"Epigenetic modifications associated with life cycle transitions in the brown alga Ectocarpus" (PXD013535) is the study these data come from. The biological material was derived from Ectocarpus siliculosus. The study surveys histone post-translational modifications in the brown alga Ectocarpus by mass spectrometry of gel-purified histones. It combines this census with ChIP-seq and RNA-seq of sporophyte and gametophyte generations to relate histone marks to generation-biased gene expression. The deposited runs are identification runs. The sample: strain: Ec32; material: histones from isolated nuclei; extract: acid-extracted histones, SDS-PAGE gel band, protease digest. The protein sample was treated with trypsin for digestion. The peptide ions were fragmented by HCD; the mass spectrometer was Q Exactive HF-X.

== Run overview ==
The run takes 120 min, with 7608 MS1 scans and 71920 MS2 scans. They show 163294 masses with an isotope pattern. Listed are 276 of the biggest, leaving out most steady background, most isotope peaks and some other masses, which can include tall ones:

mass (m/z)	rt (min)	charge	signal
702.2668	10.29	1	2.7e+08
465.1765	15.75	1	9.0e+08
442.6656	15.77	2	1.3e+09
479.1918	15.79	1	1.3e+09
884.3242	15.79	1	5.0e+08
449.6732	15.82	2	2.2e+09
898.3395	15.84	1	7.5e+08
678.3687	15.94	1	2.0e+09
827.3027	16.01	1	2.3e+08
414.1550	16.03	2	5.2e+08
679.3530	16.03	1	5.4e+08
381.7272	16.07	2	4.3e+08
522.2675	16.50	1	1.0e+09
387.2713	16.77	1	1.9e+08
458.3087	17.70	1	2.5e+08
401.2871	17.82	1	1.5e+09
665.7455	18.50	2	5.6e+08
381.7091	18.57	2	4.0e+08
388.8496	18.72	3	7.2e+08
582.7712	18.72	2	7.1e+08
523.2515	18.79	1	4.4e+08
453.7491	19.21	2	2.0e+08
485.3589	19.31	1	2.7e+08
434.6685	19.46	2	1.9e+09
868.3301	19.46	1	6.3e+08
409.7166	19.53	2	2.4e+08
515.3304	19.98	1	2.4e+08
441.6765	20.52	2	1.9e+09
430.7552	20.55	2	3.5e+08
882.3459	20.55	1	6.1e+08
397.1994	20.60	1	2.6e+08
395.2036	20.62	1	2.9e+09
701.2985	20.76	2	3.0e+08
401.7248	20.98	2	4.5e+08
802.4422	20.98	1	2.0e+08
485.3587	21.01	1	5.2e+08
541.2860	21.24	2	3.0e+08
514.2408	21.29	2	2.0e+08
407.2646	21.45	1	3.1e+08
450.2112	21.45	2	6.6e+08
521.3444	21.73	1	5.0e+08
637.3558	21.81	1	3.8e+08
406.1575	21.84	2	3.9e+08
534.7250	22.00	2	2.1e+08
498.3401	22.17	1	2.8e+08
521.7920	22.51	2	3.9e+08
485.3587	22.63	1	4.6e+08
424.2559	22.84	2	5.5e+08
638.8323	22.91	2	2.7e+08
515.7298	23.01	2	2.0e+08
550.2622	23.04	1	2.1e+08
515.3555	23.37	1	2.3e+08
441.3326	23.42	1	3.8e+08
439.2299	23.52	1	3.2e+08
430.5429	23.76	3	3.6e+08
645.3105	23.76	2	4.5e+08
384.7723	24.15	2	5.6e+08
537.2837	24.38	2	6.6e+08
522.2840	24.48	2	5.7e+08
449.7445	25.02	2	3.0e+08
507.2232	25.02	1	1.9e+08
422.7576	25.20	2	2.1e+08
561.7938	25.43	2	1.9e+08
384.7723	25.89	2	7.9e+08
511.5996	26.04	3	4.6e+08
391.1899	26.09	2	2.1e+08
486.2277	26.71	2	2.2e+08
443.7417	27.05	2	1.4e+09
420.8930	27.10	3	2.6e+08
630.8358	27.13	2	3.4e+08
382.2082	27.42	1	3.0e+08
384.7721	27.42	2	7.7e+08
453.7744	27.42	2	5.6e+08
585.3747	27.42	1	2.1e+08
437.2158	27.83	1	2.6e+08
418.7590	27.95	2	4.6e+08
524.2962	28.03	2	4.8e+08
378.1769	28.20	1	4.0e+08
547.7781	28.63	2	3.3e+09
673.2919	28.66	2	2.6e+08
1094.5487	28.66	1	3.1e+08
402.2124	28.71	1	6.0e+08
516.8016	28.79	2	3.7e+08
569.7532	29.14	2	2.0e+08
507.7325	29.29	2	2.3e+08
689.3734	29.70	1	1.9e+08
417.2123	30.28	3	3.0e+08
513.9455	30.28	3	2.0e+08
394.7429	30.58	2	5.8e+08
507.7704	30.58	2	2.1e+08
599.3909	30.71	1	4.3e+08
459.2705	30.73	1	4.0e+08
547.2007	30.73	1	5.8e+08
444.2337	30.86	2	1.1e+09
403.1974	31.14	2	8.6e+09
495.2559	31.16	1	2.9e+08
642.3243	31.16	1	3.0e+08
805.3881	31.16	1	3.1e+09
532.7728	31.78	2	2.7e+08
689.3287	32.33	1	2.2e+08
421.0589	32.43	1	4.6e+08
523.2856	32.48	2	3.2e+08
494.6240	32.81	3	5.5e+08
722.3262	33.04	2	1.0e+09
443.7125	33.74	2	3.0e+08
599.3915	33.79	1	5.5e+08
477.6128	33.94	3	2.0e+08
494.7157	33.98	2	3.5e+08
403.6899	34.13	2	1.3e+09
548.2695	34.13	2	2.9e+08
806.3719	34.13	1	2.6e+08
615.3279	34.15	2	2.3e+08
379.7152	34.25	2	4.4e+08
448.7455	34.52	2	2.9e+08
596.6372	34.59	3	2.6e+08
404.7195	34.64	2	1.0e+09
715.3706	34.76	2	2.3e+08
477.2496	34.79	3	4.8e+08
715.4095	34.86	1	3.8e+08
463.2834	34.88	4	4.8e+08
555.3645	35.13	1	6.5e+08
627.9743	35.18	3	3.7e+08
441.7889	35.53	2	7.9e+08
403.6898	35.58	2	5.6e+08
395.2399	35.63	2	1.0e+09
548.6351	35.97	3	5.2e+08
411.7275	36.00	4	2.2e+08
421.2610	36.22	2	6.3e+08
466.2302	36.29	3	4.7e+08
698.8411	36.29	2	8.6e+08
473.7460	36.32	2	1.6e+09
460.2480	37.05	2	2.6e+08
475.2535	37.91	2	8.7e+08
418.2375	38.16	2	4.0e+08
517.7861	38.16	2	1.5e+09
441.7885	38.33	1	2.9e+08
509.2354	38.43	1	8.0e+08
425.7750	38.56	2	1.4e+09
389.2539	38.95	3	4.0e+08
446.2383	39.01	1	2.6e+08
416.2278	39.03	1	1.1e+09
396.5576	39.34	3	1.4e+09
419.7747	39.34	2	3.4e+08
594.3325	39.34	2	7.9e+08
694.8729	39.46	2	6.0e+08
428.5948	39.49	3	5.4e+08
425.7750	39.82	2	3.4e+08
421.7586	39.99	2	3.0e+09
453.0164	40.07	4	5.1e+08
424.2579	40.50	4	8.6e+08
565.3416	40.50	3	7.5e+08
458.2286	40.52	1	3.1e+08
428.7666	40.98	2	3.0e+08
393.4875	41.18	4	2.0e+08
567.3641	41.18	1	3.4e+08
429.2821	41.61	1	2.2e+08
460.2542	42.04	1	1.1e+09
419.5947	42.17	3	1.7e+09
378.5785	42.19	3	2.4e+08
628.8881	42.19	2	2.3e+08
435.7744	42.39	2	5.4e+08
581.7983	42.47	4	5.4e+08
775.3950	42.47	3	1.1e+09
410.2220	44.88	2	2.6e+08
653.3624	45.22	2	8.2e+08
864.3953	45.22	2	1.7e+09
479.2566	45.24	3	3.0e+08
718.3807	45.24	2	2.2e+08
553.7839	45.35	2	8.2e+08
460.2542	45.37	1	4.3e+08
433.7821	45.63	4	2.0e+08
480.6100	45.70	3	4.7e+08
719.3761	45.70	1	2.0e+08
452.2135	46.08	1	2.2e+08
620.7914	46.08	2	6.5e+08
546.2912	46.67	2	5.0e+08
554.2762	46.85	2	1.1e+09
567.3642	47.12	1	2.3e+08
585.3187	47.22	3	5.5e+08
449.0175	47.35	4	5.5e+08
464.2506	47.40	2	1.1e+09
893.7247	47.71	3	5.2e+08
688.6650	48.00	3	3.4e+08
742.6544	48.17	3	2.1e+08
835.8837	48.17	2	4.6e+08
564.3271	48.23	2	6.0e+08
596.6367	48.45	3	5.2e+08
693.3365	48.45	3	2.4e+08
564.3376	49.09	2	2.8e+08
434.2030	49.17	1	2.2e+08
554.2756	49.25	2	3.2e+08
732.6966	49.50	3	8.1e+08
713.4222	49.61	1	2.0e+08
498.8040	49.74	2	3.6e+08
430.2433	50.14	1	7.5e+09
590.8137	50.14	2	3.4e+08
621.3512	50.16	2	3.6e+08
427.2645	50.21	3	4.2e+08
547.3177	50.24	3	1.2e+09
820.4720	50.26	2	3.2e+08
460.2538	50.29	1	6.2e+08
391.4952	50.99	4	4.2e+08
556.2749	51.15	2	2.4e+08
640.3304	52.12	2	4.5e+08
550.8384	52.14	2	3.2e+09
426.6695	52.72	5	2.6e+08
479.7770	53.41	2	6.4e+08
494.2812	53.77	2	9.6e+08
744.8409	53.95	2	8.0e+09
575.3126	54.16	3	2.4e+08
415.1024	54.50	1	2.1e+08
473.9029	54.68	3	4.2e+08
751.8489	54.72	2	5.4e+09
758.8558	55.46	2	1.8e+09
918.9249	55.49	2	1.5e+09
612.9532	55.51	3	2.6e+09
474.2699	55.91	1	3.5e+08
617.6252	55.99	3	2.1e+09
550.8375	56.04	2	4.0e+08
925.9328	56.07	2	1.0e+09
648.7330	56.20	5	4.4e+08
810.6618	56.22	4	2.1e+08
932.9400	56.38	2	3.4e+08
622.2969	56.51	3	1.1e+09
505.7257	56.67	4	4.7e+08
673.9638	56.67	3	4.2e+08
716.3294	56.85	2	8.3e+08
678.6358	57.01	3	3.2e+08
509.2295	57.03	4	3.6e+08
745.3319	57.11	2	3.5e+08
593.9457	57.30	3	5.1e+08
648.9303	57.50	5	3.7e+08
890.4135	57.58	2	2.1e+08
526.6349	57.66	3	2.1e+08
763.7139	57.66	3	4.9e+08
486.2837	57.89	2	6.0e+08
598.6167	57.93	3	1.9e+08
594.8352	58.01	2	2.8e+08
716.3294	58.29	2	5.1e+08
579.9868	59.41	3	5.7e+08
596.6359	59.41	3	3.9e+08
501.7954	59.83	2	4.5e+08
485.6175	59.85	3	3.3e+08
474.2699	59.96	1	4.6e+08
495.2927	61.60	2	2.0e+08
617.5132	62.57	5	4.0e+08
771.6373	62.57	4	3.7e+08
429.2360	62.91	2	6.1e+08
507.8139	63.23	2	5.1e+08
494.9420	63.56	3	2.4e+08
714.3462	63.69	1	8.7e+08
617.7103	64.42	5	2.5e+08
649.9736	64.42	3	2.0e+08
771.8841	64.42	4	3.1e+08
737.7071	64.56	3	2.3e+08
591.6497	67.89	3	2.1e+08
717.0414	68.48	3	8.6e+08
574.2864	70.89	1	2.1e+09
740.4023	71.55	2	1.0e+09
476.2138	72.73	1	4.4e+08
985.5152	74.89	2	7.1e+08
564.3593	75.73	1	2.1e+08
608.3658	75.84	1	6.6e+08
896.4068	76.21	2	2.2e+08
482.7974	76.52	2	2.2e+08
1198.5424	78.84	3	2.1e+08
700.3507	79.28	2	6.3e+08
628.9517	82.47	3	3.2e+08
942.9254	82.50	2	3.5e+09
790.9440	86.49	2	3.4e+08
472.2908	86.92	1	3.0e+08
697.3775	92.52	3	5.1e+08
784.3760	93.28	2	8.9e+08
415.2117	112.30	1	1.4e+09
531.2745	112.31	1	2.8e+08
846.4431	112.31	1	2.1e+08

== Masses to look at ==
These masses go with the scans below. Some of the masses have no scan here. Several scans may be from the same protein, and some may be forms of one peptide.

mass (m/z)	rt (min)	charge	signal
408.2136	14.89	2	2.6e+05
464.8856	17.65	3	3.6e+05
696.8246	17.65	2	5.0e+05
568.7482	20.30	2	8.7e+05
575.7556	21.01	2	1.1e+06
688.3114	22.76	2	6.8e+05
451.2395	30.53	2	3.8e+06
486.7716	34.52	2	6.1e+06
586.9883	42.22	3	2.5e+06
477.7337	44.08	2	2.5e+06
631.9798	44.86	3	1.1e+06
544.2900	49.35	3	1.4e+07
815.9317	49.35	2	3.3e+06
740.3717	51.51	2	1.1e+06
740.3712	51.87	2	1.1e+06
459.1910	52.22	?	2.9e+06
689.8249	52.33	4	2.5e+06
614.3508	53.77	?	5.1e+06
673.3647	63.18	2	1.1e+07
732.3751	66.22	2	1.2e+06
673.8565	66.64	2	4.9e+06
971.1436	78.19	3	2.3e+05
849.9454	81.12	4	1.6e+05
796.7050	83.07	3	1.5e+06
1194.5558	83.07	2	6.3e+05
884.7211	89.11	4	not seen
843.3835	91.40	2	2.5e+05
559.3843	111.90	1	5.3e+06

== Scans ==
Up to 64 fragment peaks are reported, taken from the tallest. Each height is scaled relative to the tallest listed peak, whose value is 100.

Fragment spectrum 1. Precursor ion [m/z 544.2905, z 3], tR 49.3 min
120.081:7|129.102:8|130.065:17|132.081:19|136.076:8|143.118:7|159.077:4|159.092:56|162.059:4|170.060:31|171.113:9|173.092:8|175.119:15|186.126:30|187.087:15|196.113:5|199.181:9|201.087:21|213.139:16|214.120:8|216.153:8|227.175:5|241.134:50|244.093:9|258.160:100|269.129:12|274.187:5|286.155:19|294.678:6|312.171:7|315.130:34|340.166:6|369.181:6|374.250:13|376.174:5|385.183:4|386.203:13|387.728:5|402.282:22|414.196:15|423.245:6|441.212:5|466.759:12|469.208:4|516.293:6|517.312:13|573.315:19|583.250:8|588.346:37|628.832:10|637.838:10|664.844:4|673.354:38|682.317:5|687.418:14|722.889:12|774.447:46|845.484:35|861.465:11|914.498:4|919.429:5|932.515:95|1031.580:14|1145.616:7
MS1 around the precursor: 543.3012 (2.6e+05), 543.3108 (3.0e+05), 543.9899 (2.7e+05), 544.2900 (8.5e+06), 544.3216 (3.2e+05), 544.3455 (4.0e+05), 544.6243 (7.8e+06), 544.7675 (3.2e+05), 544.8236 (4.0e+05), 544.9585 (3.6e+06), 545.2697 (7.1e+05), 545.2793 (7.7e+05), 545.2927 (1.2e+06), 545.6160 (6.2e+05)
Fragment ions: 175.12 = y1, 274.19 = y2, 402.28 = y3, 517.31 = y4, 588.35 = y5, 294.68 = y5^2, 687.42 = y6, 774.45 = y7, 387.73 = y7^2, 845.48 = y8, 423.25 = y8^2, 932.52 = y9, 466.76 = y9^2, 1031.58 = y10, 516.29 = y10^2, 1145.62 = y11, 573.32 = y11^2, 637.84 = y12^2, 673.35 = y13^2, 722.89 = y14^2, 286.16 = b2, 914.50 = y9-18, 628.83 = y12-18^2, 664.84 = y13-17^2, 583.25 = b5-17, 682.32 = b6-17, 258.16 = a2, 143.12 = VA-28 internal, 159.08 = SA internal, 171.11 = VA internal, 173.09 = AE-28 internal, 201.09 = AE internal, 214.12 = NV internal, 244.09 = EN internal, 315.13 = AEN internal, 414.20 = VAEN internal, 159.09 = imm(W)
Peptide: WVAENVSASVADKVR
Estimated confidence: secure
From: glyceraldehyde-3-phosphate dehydrogenase (phosphorylating) (TPI/GAP, D7FP79)

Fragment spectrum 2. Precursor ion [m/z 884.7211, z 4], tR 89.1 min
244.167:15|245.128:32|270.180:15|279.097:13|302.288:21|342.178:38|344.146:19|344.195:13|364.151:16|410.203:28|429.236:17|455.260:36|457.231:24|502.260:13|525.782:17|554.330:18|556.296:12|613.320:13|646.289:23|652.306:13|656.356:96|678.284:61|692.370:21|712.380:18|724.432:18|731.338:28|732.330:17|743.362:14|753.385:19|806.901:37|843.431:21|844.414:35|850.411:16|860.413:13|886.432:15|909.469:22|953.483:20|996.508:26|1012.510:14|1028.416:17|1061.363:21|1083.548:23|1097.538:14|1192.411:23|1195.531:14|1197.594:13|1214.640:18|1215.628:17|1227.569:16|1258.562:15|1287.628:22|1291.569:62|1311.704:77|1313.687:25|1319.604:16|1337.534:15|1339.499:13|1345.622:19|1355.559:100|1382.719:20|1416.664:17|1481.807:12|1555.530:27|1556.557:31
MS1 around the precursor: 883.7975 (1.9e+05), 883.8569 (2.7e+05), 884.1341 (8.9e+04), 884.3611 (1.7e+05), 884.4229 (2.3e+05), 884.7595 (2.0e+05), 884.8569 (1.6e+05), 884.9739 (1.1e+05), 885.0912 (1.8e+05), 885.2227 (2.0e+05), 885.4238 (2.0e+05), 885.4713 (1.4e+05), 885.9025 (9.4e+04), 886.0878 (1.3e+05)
Fragment ions: 344.20 = y9^3, 1214.64 = y11, 1311.70 = y12, 656.36 = y12^2, 1382.72 = y13, 1481.81 = y14, 344.15 = b3, 457.23 = b4, 556.30 = b5, 613.32 = b6, 712.38 = b7, 429.24 = a4, 270.18 = LVG internal
Peptide: VDELVGVLNASNITSNTEVVVAPPSVYLHGVSQK
Estimated confidence: probable
From: glyceraldehyde-3-phosphate dehydrogenase (phosphorylating) (TPI/GAP, D7FP79)
Likely also present: NINIVAVNDPFVPTEYM(ox)NYM(ox)FK/3 at m/z 884.42, with 342.18 = b3, 455.26 = b4, 554.33 = b5, 724.43 = b7, 1028.42 = y7, 1355.56 = y10

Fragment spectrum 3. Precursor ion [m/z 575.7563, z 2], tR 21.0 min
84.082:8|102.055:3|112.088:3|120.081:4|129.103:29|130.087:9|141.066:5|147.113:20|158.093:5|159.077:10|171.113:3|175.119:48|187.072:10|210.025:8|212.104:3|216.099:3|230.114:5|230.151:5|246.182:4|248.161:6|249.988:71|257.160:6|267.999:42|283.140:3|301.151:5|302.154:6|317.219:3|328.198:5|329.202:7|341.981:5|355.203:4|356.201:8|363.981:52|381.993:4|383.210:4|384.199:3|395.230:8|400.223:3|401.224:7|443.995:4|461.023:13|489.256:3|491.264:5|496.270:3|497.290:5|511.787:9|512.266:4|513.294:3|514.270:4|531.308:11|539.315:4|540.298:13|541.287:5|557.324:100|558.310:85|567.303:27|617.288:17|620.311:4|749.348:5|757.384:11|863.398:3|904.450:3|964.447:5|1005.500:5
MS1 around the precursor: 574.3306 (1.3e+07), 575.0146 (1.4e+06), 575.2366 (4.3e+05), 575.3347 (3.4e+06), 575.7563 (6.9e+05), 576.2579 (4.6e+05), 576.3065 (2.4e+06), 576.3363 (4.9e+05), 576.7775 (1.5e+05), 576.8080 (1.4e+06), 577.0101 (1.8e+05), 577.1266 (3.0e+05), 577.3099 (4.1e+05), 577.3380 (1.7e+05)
Fragment ions: 147.11 = y1, 246.18 = y2, 317.22 = y3, 491.26 = y4, 620.31 = y5, 749.35 = y6, 863.40 = y7, 964.45 = y8, 187.07 = b2, 129.10 = y1-18, 130.09 = y1-17, 159.08 = a2, 84.08 = imm(K-17), 102.06 = imm(E)
Peptide: GETNEEC(pam)AVK
Estimated confidence: uncertain
From: glyceraldehyde-3-phosphate dehydrogenase (phosphorylating) (TPI/GAP, D7FP79), if the peptide is right

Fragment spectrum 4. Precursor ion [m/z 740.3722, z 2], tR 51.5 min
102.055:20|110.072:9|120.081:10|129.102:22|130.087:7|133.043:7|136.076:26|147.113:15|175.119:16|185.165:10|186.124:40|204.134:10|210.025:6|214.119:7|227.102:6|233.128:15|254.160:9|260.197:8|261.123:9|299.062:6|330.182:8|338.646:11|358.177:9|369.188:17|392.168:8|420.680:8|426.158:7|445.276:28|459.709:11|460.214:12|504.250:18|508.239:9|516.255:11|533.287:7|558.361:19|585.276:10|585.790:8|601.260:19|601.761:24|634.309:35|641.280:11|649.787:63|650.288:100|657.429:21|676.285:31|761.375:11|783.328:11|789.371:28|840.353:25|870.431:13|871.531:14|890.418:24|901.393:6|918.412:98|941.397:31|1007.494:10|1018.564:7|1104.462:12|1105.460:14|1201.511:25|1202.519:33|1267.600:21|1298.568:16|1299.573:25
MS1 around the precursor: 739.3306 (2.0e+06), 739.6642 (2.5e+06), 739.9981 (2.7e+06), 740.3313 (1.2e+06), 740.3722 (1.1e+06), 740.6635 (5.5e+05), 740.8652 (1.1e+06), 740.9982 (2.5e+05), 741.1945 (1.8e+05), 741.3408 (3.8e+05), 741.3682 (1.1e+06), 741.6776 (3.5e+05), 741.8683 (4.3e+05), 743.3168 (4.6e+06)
Fragment ions: 147.11 = y1, 260.20 = y2, 445.28 = y4, 558.36 = y5, 657.43 = y6, 871.53 = y8, 1018.56 = y9, 129.10 = y1-18, 130.09 = y1-17, 102.06 = a1
Peptide: ESGSTM(ox)DVVIGQLK
Estimated confidence: probable
From: glyceraldehyde-3-phosphate dehydrogenase (phosphorylating) (TPI/GAP, D7FP79)

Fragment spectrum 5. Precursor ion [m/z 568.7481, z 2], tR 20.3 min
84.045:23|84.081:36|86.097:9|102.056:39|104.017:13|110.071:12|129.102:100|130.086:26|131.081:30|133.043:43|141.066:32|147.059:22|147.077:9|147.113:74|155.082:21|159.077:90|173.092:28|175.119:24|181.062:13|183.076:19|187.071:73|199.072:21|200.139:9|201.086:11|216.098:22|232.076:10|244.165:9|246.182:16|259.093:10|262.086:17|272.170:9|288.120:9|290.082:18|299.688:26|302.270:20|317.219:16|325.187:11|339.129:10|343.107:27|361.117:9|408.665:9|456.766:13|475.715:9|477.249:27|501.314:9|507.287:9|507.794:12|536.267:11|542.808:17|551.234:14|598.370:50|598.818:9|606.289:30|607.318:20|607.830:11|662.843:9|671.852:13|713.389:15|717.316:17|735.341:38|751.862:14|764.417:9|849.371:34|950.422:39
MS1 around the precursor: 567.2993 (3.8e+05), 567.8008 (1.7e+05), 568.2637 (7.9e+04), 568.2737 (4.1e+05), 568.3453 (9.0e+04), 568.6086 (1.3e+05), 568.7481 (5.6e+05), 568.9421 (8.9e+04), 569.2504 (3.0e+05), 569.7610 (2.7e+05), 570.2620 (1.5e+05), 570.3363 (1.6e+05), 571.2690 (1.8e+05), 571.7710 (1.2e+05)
Fragment ions: 147.11 = y1, 246.18 = y2, 317.22 = y3, 477.25 = y4, 606.29 = y5, 735.34 = y6, 849.37 = y7, 950.42 = y8, 475.72 = y8^2, 187.07 = b2, 288.12 = b3, 129.10 = y1-18, 130.09 = y1-17, 717.32 = y6-18, 159.08 = a2, 343.11 = EC(cam)A-18 internal, 361.12 = EC(cam)A internal, 84.05 = imm(E-18), 84.08 = imm(K-17), 102.06 = imm(E), 133.04 = imm(C(cam))
Peptide: GETNEEC(cam)AVK
Estimated confidence: secure
From: glyceraldehyde-3-phosphate dehydrogenase (phosphorylating) (TPI/GAP, D7FP79)

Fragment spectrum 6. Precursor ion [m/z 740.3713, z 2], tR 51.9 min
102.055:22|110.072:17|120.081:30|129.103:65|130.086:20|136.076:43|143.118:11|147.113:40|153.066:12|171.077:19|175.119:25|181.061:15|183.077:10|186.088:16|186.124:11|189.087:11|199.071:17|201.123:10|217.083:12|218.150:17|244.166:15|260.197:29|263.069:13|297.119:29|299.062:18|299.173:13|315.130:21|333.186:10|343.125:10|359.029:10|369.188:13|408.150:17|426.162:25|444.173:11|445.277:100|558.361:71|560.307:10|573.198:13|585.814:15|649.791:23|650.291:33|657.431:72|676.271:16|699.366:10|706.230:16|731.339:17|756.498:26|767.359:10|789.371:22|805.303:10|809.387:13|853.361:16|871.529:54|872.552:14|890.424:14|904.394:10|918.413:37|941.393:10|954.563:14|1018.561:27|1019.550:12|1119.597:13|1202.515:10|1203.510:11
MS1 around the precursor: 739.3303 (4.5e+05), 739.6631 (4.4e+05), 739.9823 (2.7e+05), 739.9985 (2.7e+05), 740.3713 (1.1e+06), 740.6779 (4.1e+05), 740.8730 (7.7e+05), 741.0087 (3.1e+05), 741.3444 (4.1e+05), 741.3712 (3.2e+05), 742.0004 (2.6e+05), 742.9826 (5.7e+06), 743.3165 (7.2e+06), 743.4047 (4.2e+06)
The same precursor as scan 4 and at about the same time. Recurring here: that scan's y1, y2, y4, y5, y6, y8 and y9.
Fragment ions: 147.11 = y1, 260.20 = y2, 445.28 = y4, 558.36 = y5, 657.43 = y6, 756.50 = y7, 871.53 = y8, 1018.56 = y9, 560.31 = y10^2, 217.08 = b2, 129.10 = y1-18, 130.09 = y1-17, 954.56 = y9-64, 199.07 = b2-18, 343.13 = b4-18, 444.17 = b5-18, 706.23 = b7-18, 805.30 = b8-18, 1203.51 = b12-17, 102.06 = a1, 189.09 = a2, 186.09 = GQ internal, 263.07 = M(ox)D internal, 299.17 = IGQ internal
Peptide: ESGSTM(ox)DVVIGQLK
Estimated confidence: secure
From: glyceraldehyde-3-phosphate dehydrogenase (phosphorylating) (TPI/GAP, D7FP79)

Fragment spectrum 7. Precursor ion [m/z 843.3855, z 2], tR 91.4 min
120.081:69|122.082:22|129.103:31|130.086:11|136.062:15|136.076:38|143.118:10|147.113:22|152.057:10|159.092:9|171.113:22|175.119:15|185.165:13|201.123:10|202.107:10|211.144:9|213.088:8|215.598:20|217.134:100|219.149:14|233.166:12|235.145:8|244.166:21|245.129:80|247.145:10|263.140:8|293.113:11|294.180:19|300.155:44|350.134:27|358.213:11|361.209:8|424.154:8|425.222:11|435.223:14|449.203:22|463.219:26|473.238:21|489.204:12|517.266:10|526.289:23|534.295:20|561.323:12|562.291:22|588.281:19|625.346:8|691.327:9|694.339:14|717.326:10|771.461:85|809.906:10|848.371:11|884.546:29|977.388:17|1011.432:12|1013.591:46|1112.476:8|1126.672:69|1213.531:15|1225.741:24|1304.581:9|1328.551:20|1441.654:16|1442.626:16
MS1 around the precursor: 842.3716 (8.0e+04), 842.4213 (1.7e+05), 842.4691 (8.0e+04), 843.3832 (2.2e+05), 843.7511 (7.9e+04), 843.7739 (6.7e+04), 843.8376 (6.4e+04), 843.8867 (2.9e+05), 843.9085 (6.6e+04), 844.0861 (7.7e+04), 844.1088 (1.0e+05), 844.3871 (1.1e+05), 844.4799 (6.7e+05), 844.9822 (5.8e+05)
Fragment ions: 147.11 = y1, 294.18 = y2, 425.22 = y3, 588.28 = y4, 717.33 = y5, 848.37 = y6, 1011.43 = y7, 1112.48 = y8, 1213.53 = y9, 1328.55 = y10, 1441.65 = y11, 245.13 = b2, 358.21 = b3, 473.24 = b4, 129.10 = y1-18, 130.09 = y1-17, 217.13 = a2, 424.15 = YME internal, 120.08 = imm(F), 136.08 = imm(Y)
Peptide: PFIDTTYMEYMFK
Estimated confidence: secure
From: glyceraldehyde-3-phosphate dehydrogenase (phosphorylating) (TPI/GAP, D7FP79)

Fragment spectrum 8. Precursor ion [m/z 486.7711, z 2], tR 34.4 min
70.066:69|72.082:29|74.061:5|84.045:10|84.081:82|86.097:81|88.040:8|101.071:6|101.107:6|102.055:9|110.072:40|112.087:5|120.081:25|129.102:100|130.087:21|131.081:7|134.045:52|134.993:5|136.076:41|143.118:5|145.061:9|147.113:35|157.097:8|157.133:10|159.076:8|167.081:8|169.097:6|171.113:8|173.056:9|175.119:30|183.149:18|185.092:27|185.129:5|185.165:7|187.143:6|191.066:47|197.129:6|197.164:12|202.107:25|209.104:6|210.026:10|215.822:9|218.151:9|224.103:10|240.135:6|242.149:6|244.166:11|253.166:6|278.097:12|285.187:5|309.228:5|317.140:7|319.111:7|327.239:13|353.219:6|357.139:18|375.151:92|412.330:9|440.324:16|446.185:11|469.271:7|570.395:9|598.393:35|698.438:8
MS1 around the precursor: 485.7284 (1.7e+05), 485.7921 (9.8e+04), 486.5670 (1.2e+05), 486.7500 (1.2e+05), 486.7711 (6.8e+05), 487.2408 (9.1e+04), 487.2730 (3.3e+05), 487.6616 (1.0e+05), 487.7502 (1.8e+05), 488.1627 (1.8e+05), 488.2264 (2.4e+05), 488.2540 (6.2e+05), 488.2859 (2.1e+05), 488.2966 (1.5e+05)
Fragment ions: 134.05 = y1, 191.07 = y2, 278.10 = y3, 375.15 = y4, 446.19 = y5, 327.24 = b3, 440.32 = b4, 598.39 = b6, 173.06 = y2-18, 357.14 = y4-18, 309.23 = b3-18, 101.11 = a1, 412.33 = a4, 570.40 = a6, 131.08 = SA-28 internal, 145.06 = SG internal, 157.10 = PS-28 internal, 159.08 = SA internal, 167.08 = PS-18 internal, 169.10 = AP internal, 185.09 = PS internal, 70.07 = imm(P), 72.08 = imm(V), 84.08 = imm(K-17), 86.10 = imm(L/I), 88.04 = imm(D)
Peptide: KVVISAPSGD
Estimated confidence: secure
From: glyceraldehyde-3-phosphate dehydrogenase (phosphorylating) (TPI/GAP, D7FP79)

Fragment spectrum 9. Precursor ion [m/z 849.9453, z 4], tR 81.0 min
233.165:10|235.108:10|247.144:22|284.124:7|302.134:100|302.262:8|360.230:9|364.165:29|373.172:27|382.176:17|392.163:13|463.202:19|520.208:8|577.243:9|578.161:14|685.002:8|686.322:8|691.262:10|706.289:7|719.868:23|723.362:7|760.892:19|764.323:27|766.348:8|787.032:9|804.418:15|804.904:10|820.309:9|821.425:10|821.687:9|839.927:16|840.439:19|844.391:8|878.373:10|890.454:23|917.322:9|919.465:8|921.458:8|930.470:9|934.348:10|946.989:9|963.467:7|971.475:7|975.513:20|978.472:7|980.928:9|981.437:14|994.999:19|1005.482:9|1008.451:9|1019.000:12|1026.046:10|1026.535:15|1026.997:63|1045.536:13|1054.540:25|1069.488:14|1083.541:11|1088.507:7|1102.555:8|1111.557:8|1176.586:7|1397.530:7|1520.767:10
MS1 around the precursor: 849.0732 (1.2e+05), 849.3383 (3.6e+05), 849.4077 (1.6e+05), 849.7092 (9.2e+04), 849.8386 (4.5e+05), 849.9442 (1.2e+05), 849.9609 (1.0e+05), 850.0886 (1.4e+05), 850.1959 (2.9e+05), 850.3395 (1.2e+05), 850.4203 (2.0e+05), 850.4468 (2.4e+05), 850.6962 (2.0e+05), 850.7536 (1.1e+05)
Fragment ions: 1520.77 = y13, 760.89 = y13^2, 804.42 = y14^2, 839.93 = y15^2, 890.45 = y16^2, 946.99 = y17^2, 975.51 = y18^2, 1026.05 = y19^2, 1054.54 = y20^2, 247.14 = b2, 360.23 = b3, 723.36 = b6, 1176.59 = b10, 1045.54 = y20-18^2, 1102.56 = y21-17^2
Peptide: FVIAYEPVWAIGTGLTASPEQAQEVHEGLRK
Estimated confidence: probable
From: glyceraldehyde-3-phosphate dehydrogenase (phosphorylating) (TPI/GAP, D7FP79)
Likely also present: DGM(ox)EEIENPFM(ox)APEG/2 at m/z 849.34, with 302.13 = y3, 373.17 = y4, 520.21 = y5, 691.26 = b6, 764.32 = y7, 878.37 = y8, 934.35 = b8

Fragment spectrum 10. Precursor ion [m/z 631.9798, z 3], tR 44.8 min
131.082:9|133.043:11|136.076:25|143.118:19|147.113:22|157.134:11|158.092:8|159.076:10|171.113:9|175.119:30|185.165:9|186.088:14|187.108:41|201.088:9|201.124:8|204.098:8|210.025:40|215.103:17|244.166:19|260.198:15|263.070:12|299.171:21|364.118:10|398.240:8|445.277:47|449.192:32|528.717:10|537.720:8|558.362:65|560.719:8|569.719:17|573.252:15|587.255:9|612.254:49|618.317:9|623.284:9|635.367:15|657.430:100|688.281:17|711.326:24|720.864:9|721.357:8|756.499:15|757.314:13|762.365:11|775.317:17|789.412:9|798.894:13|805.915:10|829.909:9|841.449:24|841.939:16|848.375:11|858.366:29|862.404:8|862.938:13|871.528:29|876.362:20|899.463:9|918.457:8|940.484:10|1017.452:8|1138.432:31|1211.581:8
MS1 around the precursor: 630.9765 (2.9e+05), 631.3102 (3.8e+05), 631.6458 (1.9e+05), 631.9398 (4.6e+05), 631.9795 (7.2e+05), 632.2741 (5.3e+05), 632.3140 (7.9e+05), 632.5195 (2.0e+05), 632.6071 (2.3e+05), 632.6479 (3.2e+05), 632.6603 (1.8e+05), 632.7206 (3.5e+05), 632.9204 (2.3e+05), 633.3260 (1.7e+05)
Compared with scan 4, the neutral mass is about 414.19 Da heavier. The peaks in common include that scan's y1, y2, y4, y5, y6 and y8.
Fragment ions: 147.11 = y1, 260.20 = y2, 445.28 = y4, 558.36 = y5, 657.43 = y6, 756.50 = y7, 871.53 = y8, 775.32 = b7, 876.36 = b8, 1138.43 = b10, 569.72 = b10^2, 757.31 = b7-18, 858.37 = b8-18, 560.72 = b10-18^2, 848.38 = a8, 299.17 = IGQ internal, 364.12 = TM(ox)D internal, 398.24 = VIGQ internal
Peptide: EERESGSTM(ox)DVVIGQLK
Estimated confidence: secure
From: glyceraldehyde-3-phosphate dehydrogenase (phosphorylating) (TPI/GAP, D7FP79)

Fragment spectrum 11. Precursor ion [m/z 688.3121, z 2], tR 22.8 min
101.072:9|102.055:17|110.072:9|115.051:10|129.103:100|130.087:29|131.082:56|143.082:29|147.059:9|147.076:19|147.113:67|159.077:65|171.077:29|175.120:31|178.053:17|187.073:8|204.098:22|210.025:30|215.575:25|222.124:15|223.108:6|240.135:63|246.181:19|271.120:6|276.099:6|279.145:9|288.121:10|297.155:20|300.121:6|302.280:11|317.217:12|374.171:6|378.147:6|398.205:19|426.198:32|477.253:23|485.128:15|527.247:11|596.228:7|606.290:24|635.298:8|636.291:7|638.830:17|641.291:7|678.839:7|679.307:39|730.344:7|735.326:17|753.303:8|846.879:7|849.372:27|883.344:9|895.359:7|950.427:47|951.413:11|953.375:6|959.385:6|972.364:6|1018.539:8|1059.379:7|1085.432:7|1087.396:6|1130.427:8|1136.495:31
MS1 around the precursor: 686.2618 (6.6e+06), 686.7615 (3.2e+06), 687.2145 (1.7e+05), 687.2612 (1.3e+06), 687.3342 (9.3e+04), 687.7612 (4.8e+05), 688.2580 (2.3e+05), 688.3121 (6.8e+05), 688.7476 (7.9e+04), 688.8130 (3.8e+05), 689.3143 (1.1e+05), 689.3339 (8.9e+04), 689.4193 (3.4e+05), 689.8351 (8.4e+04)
Compared with scan 5, this peptide measures about 239.13 Da heavier. Shared peaks include that scan's y1, y2, y3, y4, y5, y6, y7 and y8. Shifted by that mass: that scan's b2 to 426.20 (b4 here), b3 to 527.25 (b5 here).
Fragment ions: 147.11 = y1, 246.18 = y2, 317.22 = y3, 477.25 = y4, 606.29 = y5, 735.33 = y6, 849.37 = y7, 950.43 = y8, 1136.50 = y10, 240.14 = b2, 297.16 = b3, 426.20 = b4, 527.25 = b5, 641.29 = b6, 1130.43 = b10, 129.10 = y1-18, 130.09 = y1-17, 222.12 = b2-18, 223.11 = b2-17, 279.15 = b3-18, 753.30 = b7-17, 398.21 = a4, 679.31 = precursor-18^2, 159.08 = GE-28 internal, 187.07 = GE internal, 288.12 = GET internal, 101.07 = imm(Q), 102.06 = imm(E)
Peptide: (pyro)-QKGETNEEC(cam)AVK
Estimated confidence: secure
From: glyceraldehyde-3-phosphate dehydrogenase (phosphorylating) (TPI/GAP, D7FP79)

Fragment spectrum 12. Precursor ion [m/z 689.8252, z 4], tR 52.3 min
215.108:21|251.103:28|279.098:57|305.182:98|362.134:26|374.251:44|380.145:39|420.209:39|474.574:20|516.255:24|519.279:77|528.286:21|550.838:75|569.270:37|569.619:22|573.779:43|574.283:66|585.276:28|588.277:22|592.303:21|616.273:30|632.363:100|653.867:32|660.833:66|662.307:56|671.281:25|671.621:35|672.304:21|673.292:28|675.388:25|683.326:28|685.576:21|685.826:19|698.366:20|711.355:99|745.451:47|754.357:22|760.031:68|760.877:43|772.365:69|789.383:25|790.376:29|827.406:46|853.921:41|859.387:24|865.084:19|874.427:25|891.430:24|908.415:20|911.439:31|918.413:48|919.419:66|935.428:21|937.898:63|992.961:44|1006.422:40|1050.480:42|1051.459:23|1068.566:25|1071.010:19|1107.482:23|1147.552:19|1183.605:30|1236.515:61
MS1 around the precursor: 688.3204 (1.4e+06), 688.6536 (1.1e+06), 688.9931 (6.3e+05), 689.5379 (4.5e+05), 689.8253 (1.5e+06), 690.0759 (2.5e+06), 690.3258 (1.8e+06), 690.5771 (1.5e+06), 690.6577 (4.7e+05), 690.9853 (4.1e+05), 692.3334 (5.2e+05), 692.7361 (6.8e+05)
Fragment ions: 305.18 = y3, 420.21 = y4, 519.28 = y5, 632.36 = y6, 745.45 = y7, 1068.57 = y10, 1183.61 = y11, 592.30 = y11^2, 660.83 = y12^2, 711.36 = y13^2, 474.57 = y13^3, 853.92 = y16^2, 569.62 = y16^3, 911.44 = y17^2, 992.96 = y18^2, 662.31 = y18^3, 1071.01 = y20^2, 760.03 = y21^3, 865.08 = y24^3, 279.10 = b2, 380.15 = b3, 616.27 = b5, 673.29 = b6, 772.37 = b7, 935.43 = b8, 1107.48 = b10, 1236.52 = b11, 937.90 = b17^2, 1006.42 = b18^2, 671.28 = b18^3, 362.13 = b3-18, 754.36 = b7-18, 251.10 = a2, 588.28 = a5, 685.58 = precursor-17^4, 671.62 = b18^3+i, 685.83 = precursor-17^4+i
Peptide: YDTVHGVYDGEVTHDGEHLIVDGTK
Estimated confidence: secure
From: glyceraldehyde-3-phosphate dehydrogenase (phosphorylating) (TPI/GAP, D7FP79)

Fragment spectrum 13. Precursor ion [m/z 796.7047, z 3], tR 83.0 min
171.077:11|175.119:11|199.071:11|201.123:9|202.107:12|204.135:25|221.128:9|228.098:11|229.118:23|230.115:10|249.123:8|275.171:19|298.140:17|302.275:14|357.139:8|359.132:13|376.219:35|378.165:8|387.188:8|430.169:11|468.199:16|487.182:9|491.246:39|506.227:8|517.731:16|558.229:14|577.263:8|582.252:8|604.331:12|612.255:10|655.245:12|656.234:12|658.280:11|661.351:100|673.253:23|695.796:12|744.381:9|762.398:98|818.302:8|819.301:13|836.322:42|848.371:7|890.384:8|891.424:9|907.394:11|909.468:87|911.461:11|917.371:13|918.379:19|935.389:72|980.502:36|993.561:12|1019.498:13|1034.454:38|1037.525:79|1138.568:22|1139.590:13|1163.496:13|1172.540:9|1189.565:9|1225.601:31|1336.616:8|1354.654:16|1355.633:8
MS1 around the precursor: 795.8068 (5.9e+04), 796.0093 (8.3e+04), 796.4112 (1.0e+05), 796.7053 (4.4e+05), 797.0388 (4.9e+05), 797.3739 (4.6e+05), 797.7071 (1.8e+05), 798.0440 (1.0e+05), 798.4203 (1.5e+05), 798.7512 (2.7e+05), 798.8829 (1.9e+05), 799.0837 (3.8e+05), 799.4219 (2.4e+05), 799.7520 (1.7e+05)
Fragment ions: 204.14 = y2, 275.17 = y3, 376.22 = y4, 491.25 = y5, 604.33 = y6, 661.35 = y7, 762.40 = y8, 909.47 = y9, 980.50 = y10, 1037.53 = y11, 1138.57 = y12, 1225.60 = y13, 1354.65 = y14, 359.13 = b3, 430.17 = b4, 558.23 = b6, 673.25 = b7, 836.32 = b8, 935.39 = b9, 1034.45 = b10, 1163.50 = b11, 744.38 = y8-18, 1336.62 = y14-18, 655.25 = b7-18, 818.30 = b8-18, 917.37 = b9-18, 907.39 = a9, 201.12 = VE-28 internal, 221.13 = FT-28 internal, 229.12 = VE internal, 230.12 = TGA internal, 249.12 = FT internal, 378.17 = DYV internal, 387.19 = TGID internal
Peptide: WGDAGADYVVESTGAFTGIDTAGK
Estimated confidence: secure
From: glyceraldehyde-3-phosphate dehydrogenase (phosphorylating) (TPI/GAP, D7FP79)

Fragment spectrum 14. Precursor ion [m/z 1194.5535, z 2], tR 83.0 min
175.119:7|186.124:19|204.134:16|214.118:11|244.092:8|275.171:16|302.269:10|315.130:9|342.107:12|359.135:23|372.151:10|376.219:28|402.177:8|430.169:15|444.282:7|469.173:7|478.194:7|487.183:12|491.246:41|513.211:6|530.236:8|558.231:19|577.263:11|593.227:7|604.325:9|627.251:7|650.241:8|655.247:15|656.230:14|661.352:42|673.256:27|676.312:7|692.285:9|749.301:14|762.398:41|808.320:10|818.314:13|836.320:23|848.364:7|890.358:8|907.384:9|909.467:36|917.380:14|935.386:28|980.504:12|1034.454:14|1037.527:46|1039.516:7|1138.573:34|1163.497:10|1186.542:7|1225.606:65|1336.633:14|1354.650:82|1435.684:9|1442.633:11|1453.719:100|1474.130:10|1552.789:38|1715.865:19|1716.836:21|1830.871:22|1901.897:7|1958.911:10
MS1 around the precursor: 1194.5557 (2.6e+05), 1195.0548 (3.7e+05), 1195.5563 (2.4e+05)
Same neutral mass as scan 13, in a different charge state and at about the same time. Recurring here: scan 13's y7, y8, y9, y10, y11, y12, y13 and y14.
Fragment ions: 204.13 = y2, 275.17 = y3, 376.22 = y4, 491.25 = y5, 604.33 = y6, 661.35 = y7, 762.40 = y8, 909.47 = y9, 980.50 = y10, 1037.53 = y11, 1138.57 = y12, 1225.61 = y13, 1354.65 = y14, 1453.72 = y15, 1552.79 = y16, 1830.87 = y18, 1901.90 = y19, 359.14 = b3, 430.17 = b4, 558.23 = b6, 673.26 = b7, 836.32 = b8, 935.39 = b9, 1034.45 = b10, 1163.50 = b11, 186.12 = y2-18, 1336.63 = y14-18, 655.25 = b7-18, 818.31 = b8-18, 917.38 = b9-18, 402.18 = a4, 530.24 = a6, 808.32 = a8, 244.09 = GDA internal, 315.13 = DAGA internal
Peptide: WGDAGADYVVESTGAFTGIDTAGK
Estimated confidence: probable
From: glyceraldehyde-3-phosphate dehydrogenase (phosphorylating) (TPI/GAP, D7FP79)

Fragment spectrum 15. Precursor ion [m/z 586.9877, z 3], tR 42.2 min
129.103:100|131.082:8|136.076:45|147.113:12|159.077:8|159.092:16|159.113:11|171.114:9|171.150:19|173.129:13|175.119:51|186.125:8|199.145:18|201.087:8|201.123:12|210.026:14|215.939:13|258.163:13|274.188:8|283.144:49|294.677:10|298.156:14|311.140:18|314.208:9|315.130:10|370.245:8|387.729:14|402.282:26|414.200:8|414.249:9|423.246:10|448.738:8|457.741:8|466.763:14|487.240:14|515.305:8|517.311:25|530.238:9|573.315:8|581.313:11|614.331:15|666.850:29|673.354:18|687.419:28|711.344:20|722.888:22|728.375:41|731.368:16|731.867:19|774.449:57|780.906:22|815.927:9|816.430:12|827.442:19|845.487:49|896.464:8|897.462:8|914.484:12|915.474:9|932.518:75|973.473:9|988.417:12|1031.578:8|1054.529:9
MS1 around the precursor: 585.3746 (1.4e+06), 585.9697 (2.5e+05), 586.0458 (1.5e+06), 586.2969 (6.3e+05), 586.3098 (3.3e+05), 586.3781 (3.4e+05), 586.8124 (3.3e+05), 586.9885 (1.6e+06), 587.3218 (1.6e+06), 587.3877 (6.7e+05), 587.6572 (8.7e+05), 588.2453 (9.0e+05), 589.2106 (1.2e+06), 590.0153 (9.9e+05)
Relative to scan 1, the neutral mass is about 128.09 Da heavier. Recurring here: that scan's y8, y8^2, y9, y9^2, y10, y11^2, y13^2 and y14^2. Moved by the same mass: scan 1's b2 to 414.25 (b3 here).
Fragment ions: 175.12 = y1, 274.19 = y2, 402.28 = y3, 517.31 = y4, 294.68 = y5^2, 687.42 = y6, 774.45 = y7, 387.73 = y7^2, 845.49 = y8, 423.25 = y8^2, 932.52 = y9, 466.76 = y9^2, 1031.58 = y10, 573.32 = y11^2, 673.35 = y13^2, 722.89 = y14^2, 815.93 = y15^2, 414.25 = b3, 614.33 = b5, 728.38 = b6, 827.44 = b7, 914.48 = b8, 457.74 = b8^2, 298.16 = b2-17, 711.34 = b6-17, 896.46 = b8-18, 448.74 = b8-18^2, 1054.53 = b10-18, 581.31 = precursor-17^3, 131.08 = SA-28 internal, 159.08 = SA internal, 171.11 = VA internal, 201.09 = AE internal, 315.13 = AEN internal, 414.20 = VAEN internal, 159.09 = imm(W), 816.43 = y15^2+i, 897.46 = b8-18+i
Peptide: KWVAENVSASVADKVR
Estimated confidence: secure
From: glyceraldehyde-3-phosphate dehydrogenase (phosphorylating) (TPI/GAP, D7FP79)

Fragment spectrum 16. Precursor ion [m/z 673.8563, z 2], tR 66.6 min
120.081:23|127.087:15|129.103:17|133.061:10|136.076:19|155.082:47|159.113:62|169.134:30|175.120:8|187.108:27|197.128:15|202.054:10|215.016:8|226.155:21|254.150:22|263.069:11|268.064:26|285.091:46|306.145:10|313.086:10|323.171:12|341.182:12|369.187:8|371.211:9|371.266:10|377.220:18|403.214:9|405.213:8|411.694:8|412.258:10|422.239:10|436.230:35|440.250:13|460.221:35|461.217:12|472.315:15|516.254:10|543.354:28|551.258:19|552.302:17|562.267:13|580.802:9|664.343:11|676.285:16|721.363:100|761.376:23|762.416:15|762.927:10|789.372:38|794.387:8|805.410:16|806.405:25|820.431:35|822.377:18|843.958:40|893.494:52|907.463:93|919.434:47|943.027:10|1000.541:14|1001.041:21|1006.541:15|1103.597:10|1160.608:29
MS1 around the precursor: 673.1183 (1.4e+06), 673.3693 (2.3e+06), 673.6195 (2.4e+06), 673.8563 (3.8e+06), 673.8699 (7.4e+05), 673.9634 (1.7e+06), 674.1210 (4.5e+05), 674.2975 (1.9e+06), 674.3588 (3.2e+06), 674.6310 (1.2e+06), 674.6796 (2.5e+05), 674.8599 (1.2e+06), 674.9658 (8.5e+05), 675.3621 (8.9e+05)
Fragment ions: 175.12 = y1, 436.23 = y4, 551.26 = y5, 664.34 = y6, 721.36 = y7, 820.43 = y8, 907.46 = y9, 1006.54 = y10, 1103.60 = y11, 552.30 = y11^2, 1160.61 = y12, 580.80 = y12^2, 187.11 = b2, 341.18 = b4, 440.25 = b5, 323.17 = b4-18, 422.24 = b5-18, 159.11 = a2, 412.26 = a5, 254.15 = VGP internal, 120.08 = imm(F)
Peptide: SVGPVSVGIN(deam)GFGR
Estimated confidence: secure
From: glyceraldehyde-3-phosphate dehydrogenase (phosphorylating) (TPI/GAP, D7FP79)

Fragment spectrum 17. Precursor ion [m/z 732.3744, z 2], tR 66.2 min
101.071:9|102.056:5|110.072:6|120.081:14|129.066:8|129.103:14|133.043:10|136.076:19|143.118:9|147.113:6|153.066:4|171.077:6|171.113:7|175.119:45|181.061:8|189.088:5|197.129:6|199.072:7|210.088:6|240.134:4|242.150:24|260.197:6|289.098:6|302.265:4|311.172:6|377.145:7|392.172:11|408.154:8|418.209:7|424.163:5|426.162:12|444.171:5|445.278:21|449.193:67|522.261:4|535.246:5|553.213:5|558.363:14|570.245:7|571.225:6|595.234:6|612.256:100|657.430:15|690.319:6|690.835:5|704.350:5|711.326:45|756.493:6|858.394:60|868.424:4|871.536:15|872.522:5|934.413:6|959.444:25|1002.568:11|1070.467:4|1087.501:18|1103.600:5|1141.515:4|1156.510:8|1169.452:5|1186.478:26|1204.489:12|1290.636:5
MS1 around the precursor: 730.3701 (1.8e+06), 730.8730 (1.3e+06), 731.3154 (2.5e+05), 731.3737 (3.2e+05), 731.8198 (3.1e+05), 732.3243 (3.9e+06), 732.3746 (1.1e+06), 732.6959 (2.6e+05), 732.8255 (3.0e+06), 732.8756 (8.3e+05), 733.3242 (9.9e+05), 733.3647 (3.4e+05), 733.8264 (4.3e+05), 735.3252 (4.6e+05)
Compared with scan 6, this peptide measures about 15.99 Da lighter. The peaks in common include scan 6's y1, y2, y4, y5, y6, y7 and y8. Moved by the same mass: that scan's y9 to 1002.57.
Fragment ions: 147.11 = y1, 260.20 = y2, 445.28 = y4, 558.36 = y5, 657.43 = y6, 756.49 = y7, 871.54 = y8, 1002.57 = y9, 1103.60 = y10, 129.10 = y1-18, 199.07 = b2-18, 444.17 = b5-18, 102.06 = a1, 189.09 = a2, 101.07 = imm(Q)
Peptide: ESGSTMDVVIGQLK
Estimated confidence: probable
From: glyceraldehyde-3-phosphate dehydrogenase (phosphorylating) (TPI/GAP, D7FP79)

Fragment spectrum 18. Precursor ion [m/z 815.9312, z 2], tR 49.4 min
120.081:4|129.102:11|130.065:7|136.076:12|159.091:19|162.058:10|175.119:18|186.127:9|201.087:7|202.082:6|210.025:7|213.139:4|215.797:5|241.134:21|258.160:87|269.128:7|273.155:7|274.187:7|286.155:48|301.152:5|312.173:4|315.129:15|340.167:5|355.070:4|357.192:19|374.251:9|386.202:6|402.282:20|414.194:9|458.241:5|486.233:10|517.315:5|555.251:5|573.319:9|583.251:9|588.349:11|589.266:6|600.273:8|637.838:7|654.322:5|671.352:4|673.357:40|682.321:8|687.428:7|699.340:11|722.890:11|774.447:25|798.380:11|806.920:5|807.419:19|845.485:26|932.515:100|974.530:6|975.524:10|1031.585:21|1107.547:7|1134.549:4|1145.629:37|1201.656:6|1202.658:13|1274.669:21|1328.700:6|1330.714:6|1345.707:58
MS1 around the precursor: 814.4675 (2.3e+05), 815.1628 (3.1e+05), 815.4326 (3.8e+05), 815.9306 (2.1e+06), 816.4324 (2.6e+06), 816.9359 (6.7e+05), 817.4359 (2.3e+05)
Same neutral mass as scan 1, at another charge and at about the same time. The peaks in common include scan 1's y8, y9, y10, y11, y11^2, y12^2, y13^2 and y14^2.
Fragment ions: 175.12 = y1, 274.19 = y2, 402.28 = y3, 517.32 = y4, 588.35 = y5, 774.45 = y7, 845.49 = y8, 932.52 = y9, 1031.59 = y10, 1145.63 = y11, 573.32 = y11^2, 1274.67 = y12, 637.84 = y12^2, 1345.71 = y13, 673.36 = y13^2, 722.89 = y14^2, 286.16 = b2, 357.19 = b3, 486.23 = b4, 600.27 = b5, 699.34 = b6, 583.25 = b5-17, 682.32 = b6-17, 258.16 = a2, 458.24 = a4, 671.35 = a6, 806.92 = precursor-18^2, 807.42 = precursor-17^2, 201.09 = AE internal, 315.13 = AEN internal, 159.09 = imm(W)
Peptide: WVAENVSASVADKVR
Estimated confidence: secure
From: glyceraldehyde-3-phosphate dehydrogenase (phosphorylating) (TPI/GAP, D7FP79)
Likely also present: SGGVQGGISNGETIVVR/2 at m/z 815.43, with 202.08 = b3, 301.15 = b4, 974.53 = y9, 1201.66 = y12

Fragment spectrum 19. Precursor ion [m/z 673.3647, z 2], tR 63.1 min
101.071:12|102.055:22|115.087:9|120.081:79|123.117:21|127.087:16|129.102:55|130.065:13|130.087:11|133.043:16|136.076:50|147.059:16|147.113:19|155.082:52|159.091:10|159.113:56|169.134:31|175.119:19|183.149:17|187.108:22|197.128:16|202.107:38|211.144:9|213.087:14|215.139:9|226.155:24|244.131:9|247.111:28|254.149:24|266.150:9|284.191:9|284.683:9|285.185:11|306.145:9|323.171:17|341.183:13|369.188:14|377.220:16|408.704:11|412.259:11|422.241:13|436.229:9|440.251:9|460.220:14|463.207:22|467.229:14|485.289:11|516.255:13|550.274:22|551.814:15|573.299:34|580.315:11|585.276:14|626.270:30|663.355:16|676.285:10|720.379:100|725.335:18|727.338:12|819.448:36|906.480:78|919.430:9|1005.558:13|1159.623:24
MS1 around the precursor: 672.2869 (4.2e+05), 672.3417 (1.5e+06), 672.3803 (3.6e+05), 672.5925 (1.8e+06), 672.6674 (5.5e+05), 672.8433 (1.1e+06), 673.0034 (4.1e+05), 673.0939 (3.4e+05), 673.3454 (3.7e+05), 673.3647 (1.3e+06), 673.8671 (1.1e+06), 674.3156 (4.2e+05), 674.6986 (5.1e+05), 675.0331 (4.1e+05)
Compared with scan 16, this peptide measures about 0.98 Da lighter. Recurring here: that scan's b2, b4, b5, y1 and y4. Moved by the same mass: scan 16's y5 to 550.27, y6 to 663.36, y7 to 720.38, y8 to 819.45, y9 to 906.48.
Fragment ions: 175.12 = y1, 436.23 = y4, 550.27 = y5, 663.36 = y6, 720.38 = y7, 819.45 = y8, 906.48 = y9, 1005.56 = y10, 1159.62 = y12, 580.32 = y12^2, 187.11 = b2, 244.13 = b3, 341.18 = b4, 440.25 = b5, 323.17 = b4-18, 422.24 = b5-18, 159.11 = a2, 412.26 = a5, 127.09 = GP-28 internal, 155.08 = GP internal, 169.13 = PV-28 internal, 197.13 = PV internal, 254.15 = VGP internal, 120.08 = imm(F)
Peptide: SVGPVSVGINGFGR
Estimated confidence: secure
From: glyceraldehyde-3-phosphate dehydrogenase (phosphorylating) (TPI/GAP, D7FP79)

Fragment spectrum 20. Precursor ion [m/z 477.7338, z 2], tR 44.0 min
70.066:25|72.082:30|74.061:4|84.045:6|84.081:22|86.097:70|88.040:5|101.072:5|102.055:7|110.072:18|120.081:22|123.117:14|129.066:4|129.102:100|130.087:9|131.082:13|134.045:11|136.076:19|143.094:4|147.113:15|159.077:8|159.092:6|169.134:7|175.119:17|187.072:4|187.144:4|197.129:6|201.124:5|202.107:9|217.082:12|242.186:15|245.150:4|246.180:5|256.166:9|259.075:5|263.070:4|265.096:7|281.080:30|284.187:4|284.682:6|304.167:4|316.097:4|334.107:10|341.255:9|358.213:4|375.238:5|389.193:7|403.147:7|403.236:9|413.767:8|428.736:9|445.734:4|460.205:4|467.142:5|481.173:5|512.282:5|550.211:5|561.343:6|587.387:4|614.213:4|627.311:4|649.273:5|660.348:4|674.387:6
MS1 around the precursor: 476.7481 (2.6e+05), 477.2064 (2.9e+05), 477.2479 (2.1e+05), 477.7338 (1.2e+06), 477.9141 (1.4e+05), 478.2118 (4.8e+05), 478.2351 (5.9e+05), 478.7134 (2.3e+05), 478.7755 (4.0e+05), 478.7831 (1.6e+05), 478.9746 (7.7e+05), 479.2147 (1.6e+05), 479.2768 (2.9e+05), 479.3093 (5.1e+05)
Fragment ions: 134.05 = y1, 281.08 = y2, 467.14 = y4, 614.21 = y5, 242.19 = b2, 341.26 = b3, 674.39 = b6, 217.08 = y2-64, 263.07 = y2-18, 403.15 = y4-64, 550.21 = y5-64, 445.73 = precursor-64^2, 304.17 = VFG internal, 316.10 = GEM(ox)-18 internal, 334.11 = GEM(ox) internal, 375.24 = KVF internal, 481.17 = FGEM(ox) internal, 72.08 = imm(V), 84.05 = imm(E-18), 84.08 = imm(K-17), 86.10 = imm(L/I), 88.04 = imm(D), 102.06 = imm(E), 120.08 = imm(F)
Peptide: IKVFGEM(ox)D
Estimated confidence: favoured
From: glyceraldehyde-3-phosphate dehydrogenase (phosphorylating) (TPI/GAP, D7FP79), if the peptide is right

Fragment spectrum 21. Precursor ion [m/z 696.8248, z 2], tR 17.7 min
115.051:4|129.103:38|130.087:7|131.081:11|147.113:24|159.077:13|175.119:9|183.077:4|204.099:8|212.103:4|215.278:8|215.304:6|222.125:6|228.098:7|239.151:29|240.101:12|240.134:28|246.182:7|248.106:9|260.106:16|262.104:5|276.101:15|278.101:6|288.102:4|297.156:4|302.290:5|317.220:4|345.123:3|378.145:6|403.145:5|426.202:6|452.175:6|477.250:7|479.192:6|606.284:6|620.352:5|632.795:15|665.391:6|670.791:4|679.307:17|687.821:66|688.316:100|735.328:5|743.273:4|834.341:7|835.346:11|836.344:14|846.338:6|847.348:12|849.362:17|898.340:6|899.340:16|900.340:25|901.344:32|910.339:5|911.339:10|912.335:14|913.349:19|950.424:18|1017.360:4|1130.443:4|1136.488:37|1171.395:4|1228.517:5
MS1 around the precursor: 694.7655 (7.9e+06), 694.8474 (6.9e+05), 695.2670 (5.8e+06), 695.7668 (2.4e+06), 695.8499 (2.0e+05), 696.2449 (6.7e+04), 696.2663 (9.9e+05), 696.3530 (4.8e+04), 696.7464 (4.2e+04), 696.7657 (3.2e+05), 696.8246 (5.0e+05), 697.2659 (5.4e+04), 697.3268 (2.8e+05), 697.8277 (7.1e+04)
Relative to scan 11, this peptide measures about 17.03 Da heavier. Recurring here: that scan's y2, y3, y4, y5, y6, y7, y8 and y10.
Fragment ions: 147.11 = y1, 246.18 = y2, 317.22 = y3, 477.25 = y4, 606.28 = y5, 735.33 = y6, 849.36 = y7, 950.42 = y8, 1136.49 = y10, 632.80 = y11^2, 129.10 = y1-18, 130.09 = y1-17, 239.15 = b2-18, 240.13 = b2-17, 297.16 = b3-17, 426.20 = b4-17, 1130.44 = b10-17, 1228.52 = b11-18, 687.82 = precursor-18^2, 688.32 = precursor-17^2
Peptide: QKGETNEEC(cam)AVK
Estimated confidence: secure
From: glyceraldehyde-3-phosphate dehydrogenase (phosphorylating) (TPI/GAP, D7FP79)

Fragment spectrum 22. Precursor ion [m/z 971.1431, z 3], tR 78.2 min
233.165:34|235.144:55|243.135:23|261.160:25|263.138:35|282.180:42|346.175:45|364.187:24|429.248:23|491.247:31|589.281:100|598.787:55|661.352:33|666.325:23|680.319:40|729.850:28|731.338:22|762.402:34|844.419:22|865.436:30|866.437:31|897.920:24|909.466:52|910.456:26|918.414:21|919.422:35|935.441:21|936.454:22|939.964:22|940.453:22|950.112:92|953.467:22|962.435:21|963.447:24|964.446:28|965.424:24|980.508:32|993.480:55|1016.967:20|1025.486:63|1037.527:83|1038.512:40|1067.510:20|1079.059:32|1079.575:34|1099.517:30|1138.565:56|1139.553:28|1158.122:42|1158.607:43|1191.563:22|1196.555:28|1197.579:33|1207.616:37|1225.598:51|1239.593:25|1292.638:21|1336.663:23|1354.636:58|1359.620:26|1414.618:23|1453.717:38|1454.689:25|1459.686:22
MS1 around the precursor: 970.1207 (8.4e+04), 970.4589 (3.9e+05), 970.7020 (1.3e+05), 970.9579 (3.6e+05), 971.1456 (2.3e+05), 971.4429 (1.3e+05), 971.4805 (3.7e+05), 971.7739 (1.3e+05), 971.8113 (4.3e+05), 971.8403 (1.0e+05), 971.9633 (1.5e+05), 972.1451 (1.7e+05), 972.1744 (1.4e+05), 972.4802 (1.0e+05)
Relative to scan 14, the neutral mass is about 523.32 Da heavier. The peaks in common include scan 14's y8, y9, y10, y11, y12, y13, y14 and y15. Shifted by that mass: scan 14's b4 to 953.47 (b9 here), b7 to 1196.56 (b12 here), b8 to 1359.62 (b13 here).
Fragment ions: 491.25 = y5, 661.35 = y7, 762.40 = y8, 909.47 = y9, 980.51 = y10, 1037.53 = y11, 1138.57 = y12, 1225.60 = y13, 1354.64 = y14, 1453.72 = y15, 953.47 = b9, 1196.56 = b12, 598.79 = b12^2, 1359.62 = b13, 680.32 = b13^2, 729.85 = b14^2, 1207.62 = y13-18, 1336.66 = y14-18, 865.44 = b8-17, 936.45 = b9-17, 993.48 = b10-17, 866.44 = b8-17+i
Peptide: PANIKWGDAGADYVVESTGAFTGIDTAGK
Estimated confidence: probable
From: glyceraldehyde-3-phosphate dehydrogenase (phosphorylating) (TPI/GAP, D7FP79)

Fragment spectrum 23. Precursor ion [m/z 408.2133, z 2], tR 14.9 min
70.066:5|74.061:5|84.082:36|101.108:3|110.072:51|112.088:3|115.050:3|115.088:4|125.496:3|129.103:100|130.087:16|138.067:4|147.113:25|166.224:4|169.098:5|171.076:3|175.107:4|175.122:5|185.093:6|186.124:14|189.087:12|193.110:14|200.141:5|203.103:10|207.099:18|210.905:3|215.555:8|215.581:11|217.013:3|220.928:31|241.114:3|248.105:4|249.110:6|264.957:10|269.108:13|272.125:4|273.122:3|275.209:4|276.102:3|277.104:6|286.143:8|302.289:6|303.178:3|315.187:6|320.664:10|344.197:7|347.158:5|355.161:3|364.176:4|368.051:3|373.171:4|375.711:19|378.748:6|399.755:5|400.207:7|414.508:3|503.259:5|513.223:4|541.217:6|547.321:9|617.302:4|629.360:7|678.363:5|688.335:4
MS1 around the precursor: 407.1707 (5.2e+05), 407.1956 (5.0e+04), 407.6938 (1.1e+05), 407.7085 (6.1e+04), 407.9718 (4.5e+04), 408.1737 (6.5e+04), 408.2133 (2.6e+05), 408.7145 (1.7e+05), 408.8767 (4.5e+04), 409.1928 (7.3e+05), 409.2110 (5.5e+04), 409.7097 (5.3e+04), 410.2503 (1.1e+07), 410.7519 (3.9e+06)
Fragment ions: 147.11 = y1, 275.21 = y2, 547.32 = y6, 678.36 = y7, 269.11 = b2, 541.22 = b6, 129.10 = y1-18, 130.09 = y1-17, 241.11 = a2, 513.22 = a6, 273.12 = SGGA internal, 276.10 = MSG internal, 84.08 = imm(K-17), 101.11 = imm(K), 110.07 = imm(H)
Peptide: HMSGGAKK
Estimated confidence: uncertain
From: glyceraldehyde-3-phosphate dehydrogenase (phosphorylating) (TPI/GAP, D7FP79), if the peptide is right

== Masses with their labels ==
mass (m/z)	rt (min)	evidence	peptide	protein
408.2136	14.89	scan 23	HMSGGAKK (uncertain)	TPI/GAP, if the peptide is right
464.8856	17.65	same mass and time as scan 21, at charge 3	QKGETNEEC(cam)AVK	TPI/GAP
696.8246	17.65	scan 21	QKGETNEEC(cam)AVK	TPI/GAP
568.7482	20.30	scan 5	GETNEEC(cam)AVK	TPI/GAP
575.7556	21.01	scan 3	GETNEEC(pam)AVK (only a guess)	TPI/GAP, if the peptide is right
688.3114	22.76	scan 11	(pyro)-QKGETNEEC(cam)AVK	TPI/GAP
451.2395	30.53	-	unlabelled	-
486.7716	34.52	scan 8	KVVISAPSGD	TPI/GAP
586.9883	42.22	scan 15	KWVAENVSASVADKVR	TPI/GAP
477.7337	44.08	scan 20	IKVFGEM(ox)D (uncertain)	TPI/GAP, if the peptide is right
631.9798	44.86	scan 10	EERESGSTM(ox)DVVIGQLK	TPI/GAP
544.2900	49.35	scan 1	WVAENVSASVADKVR	TPI/GAP
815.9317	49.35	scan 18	WVAENVSASVADKVR	TPI/GAP
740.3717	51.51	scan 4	ESGSTM(ox)DVVIGQLK	TPI/GAP
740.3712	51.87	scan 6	ESGSTM(ox)DVVIGQLK	TPI/GAP
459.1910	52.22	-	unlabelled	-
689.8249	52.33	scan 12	YDTVHGVYDGEVTHDGEHLIVDGTK	TPI/GAP
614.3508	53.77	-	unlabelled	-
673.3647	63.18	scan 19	SVGPVSVGINGFGR	TPI/GAP
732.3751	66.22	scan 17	ESGSTMDVVIGQLK	TPI/GAP
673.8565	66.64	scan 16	SVGPVSVGIN(deam)GFGR	TPI/GAP
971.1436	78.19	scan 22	PANIKWGDAGADYVVESTGAFTGIDTAGK	TPI/GAP
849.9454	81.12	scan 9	FVIAYEPVWAIGTGLTASPEQAQEVHEGLRK	TPI/GAP
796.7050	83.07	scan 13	WGDAGADYVVESTGAFTGIDTAGK	TPI/GAP
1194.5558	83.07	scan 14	WGDAGADYVVESTGAFTGIDTAGK	TPI/GAP
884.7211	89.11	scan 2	VDELVGVLNASNITSNTEVVVAPPSVYLHGVSQK	TPI/GAP
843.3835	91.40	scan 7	PFIDTTYMEYMFK	TPI/GAP
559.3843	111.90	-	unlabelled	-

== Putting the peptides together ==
- Scans 1, 2, 4, 5, 6, 7, 8, 9, 10, 11, 12, 13, 14, 15, 16, 17, 18, 19, 21 and 22: 14 peptides of glyceraldehyde-3-phosphate dehydrogenase (phosphorylating) (TPI/GAP, D7FP79). These scans cover residues 21-54, 100-111, 131-147, 159-204, 251-264, 287-324, 333-361 and 369-378 of its 587 residues. Scans 3, 20 and 23 may belong here too.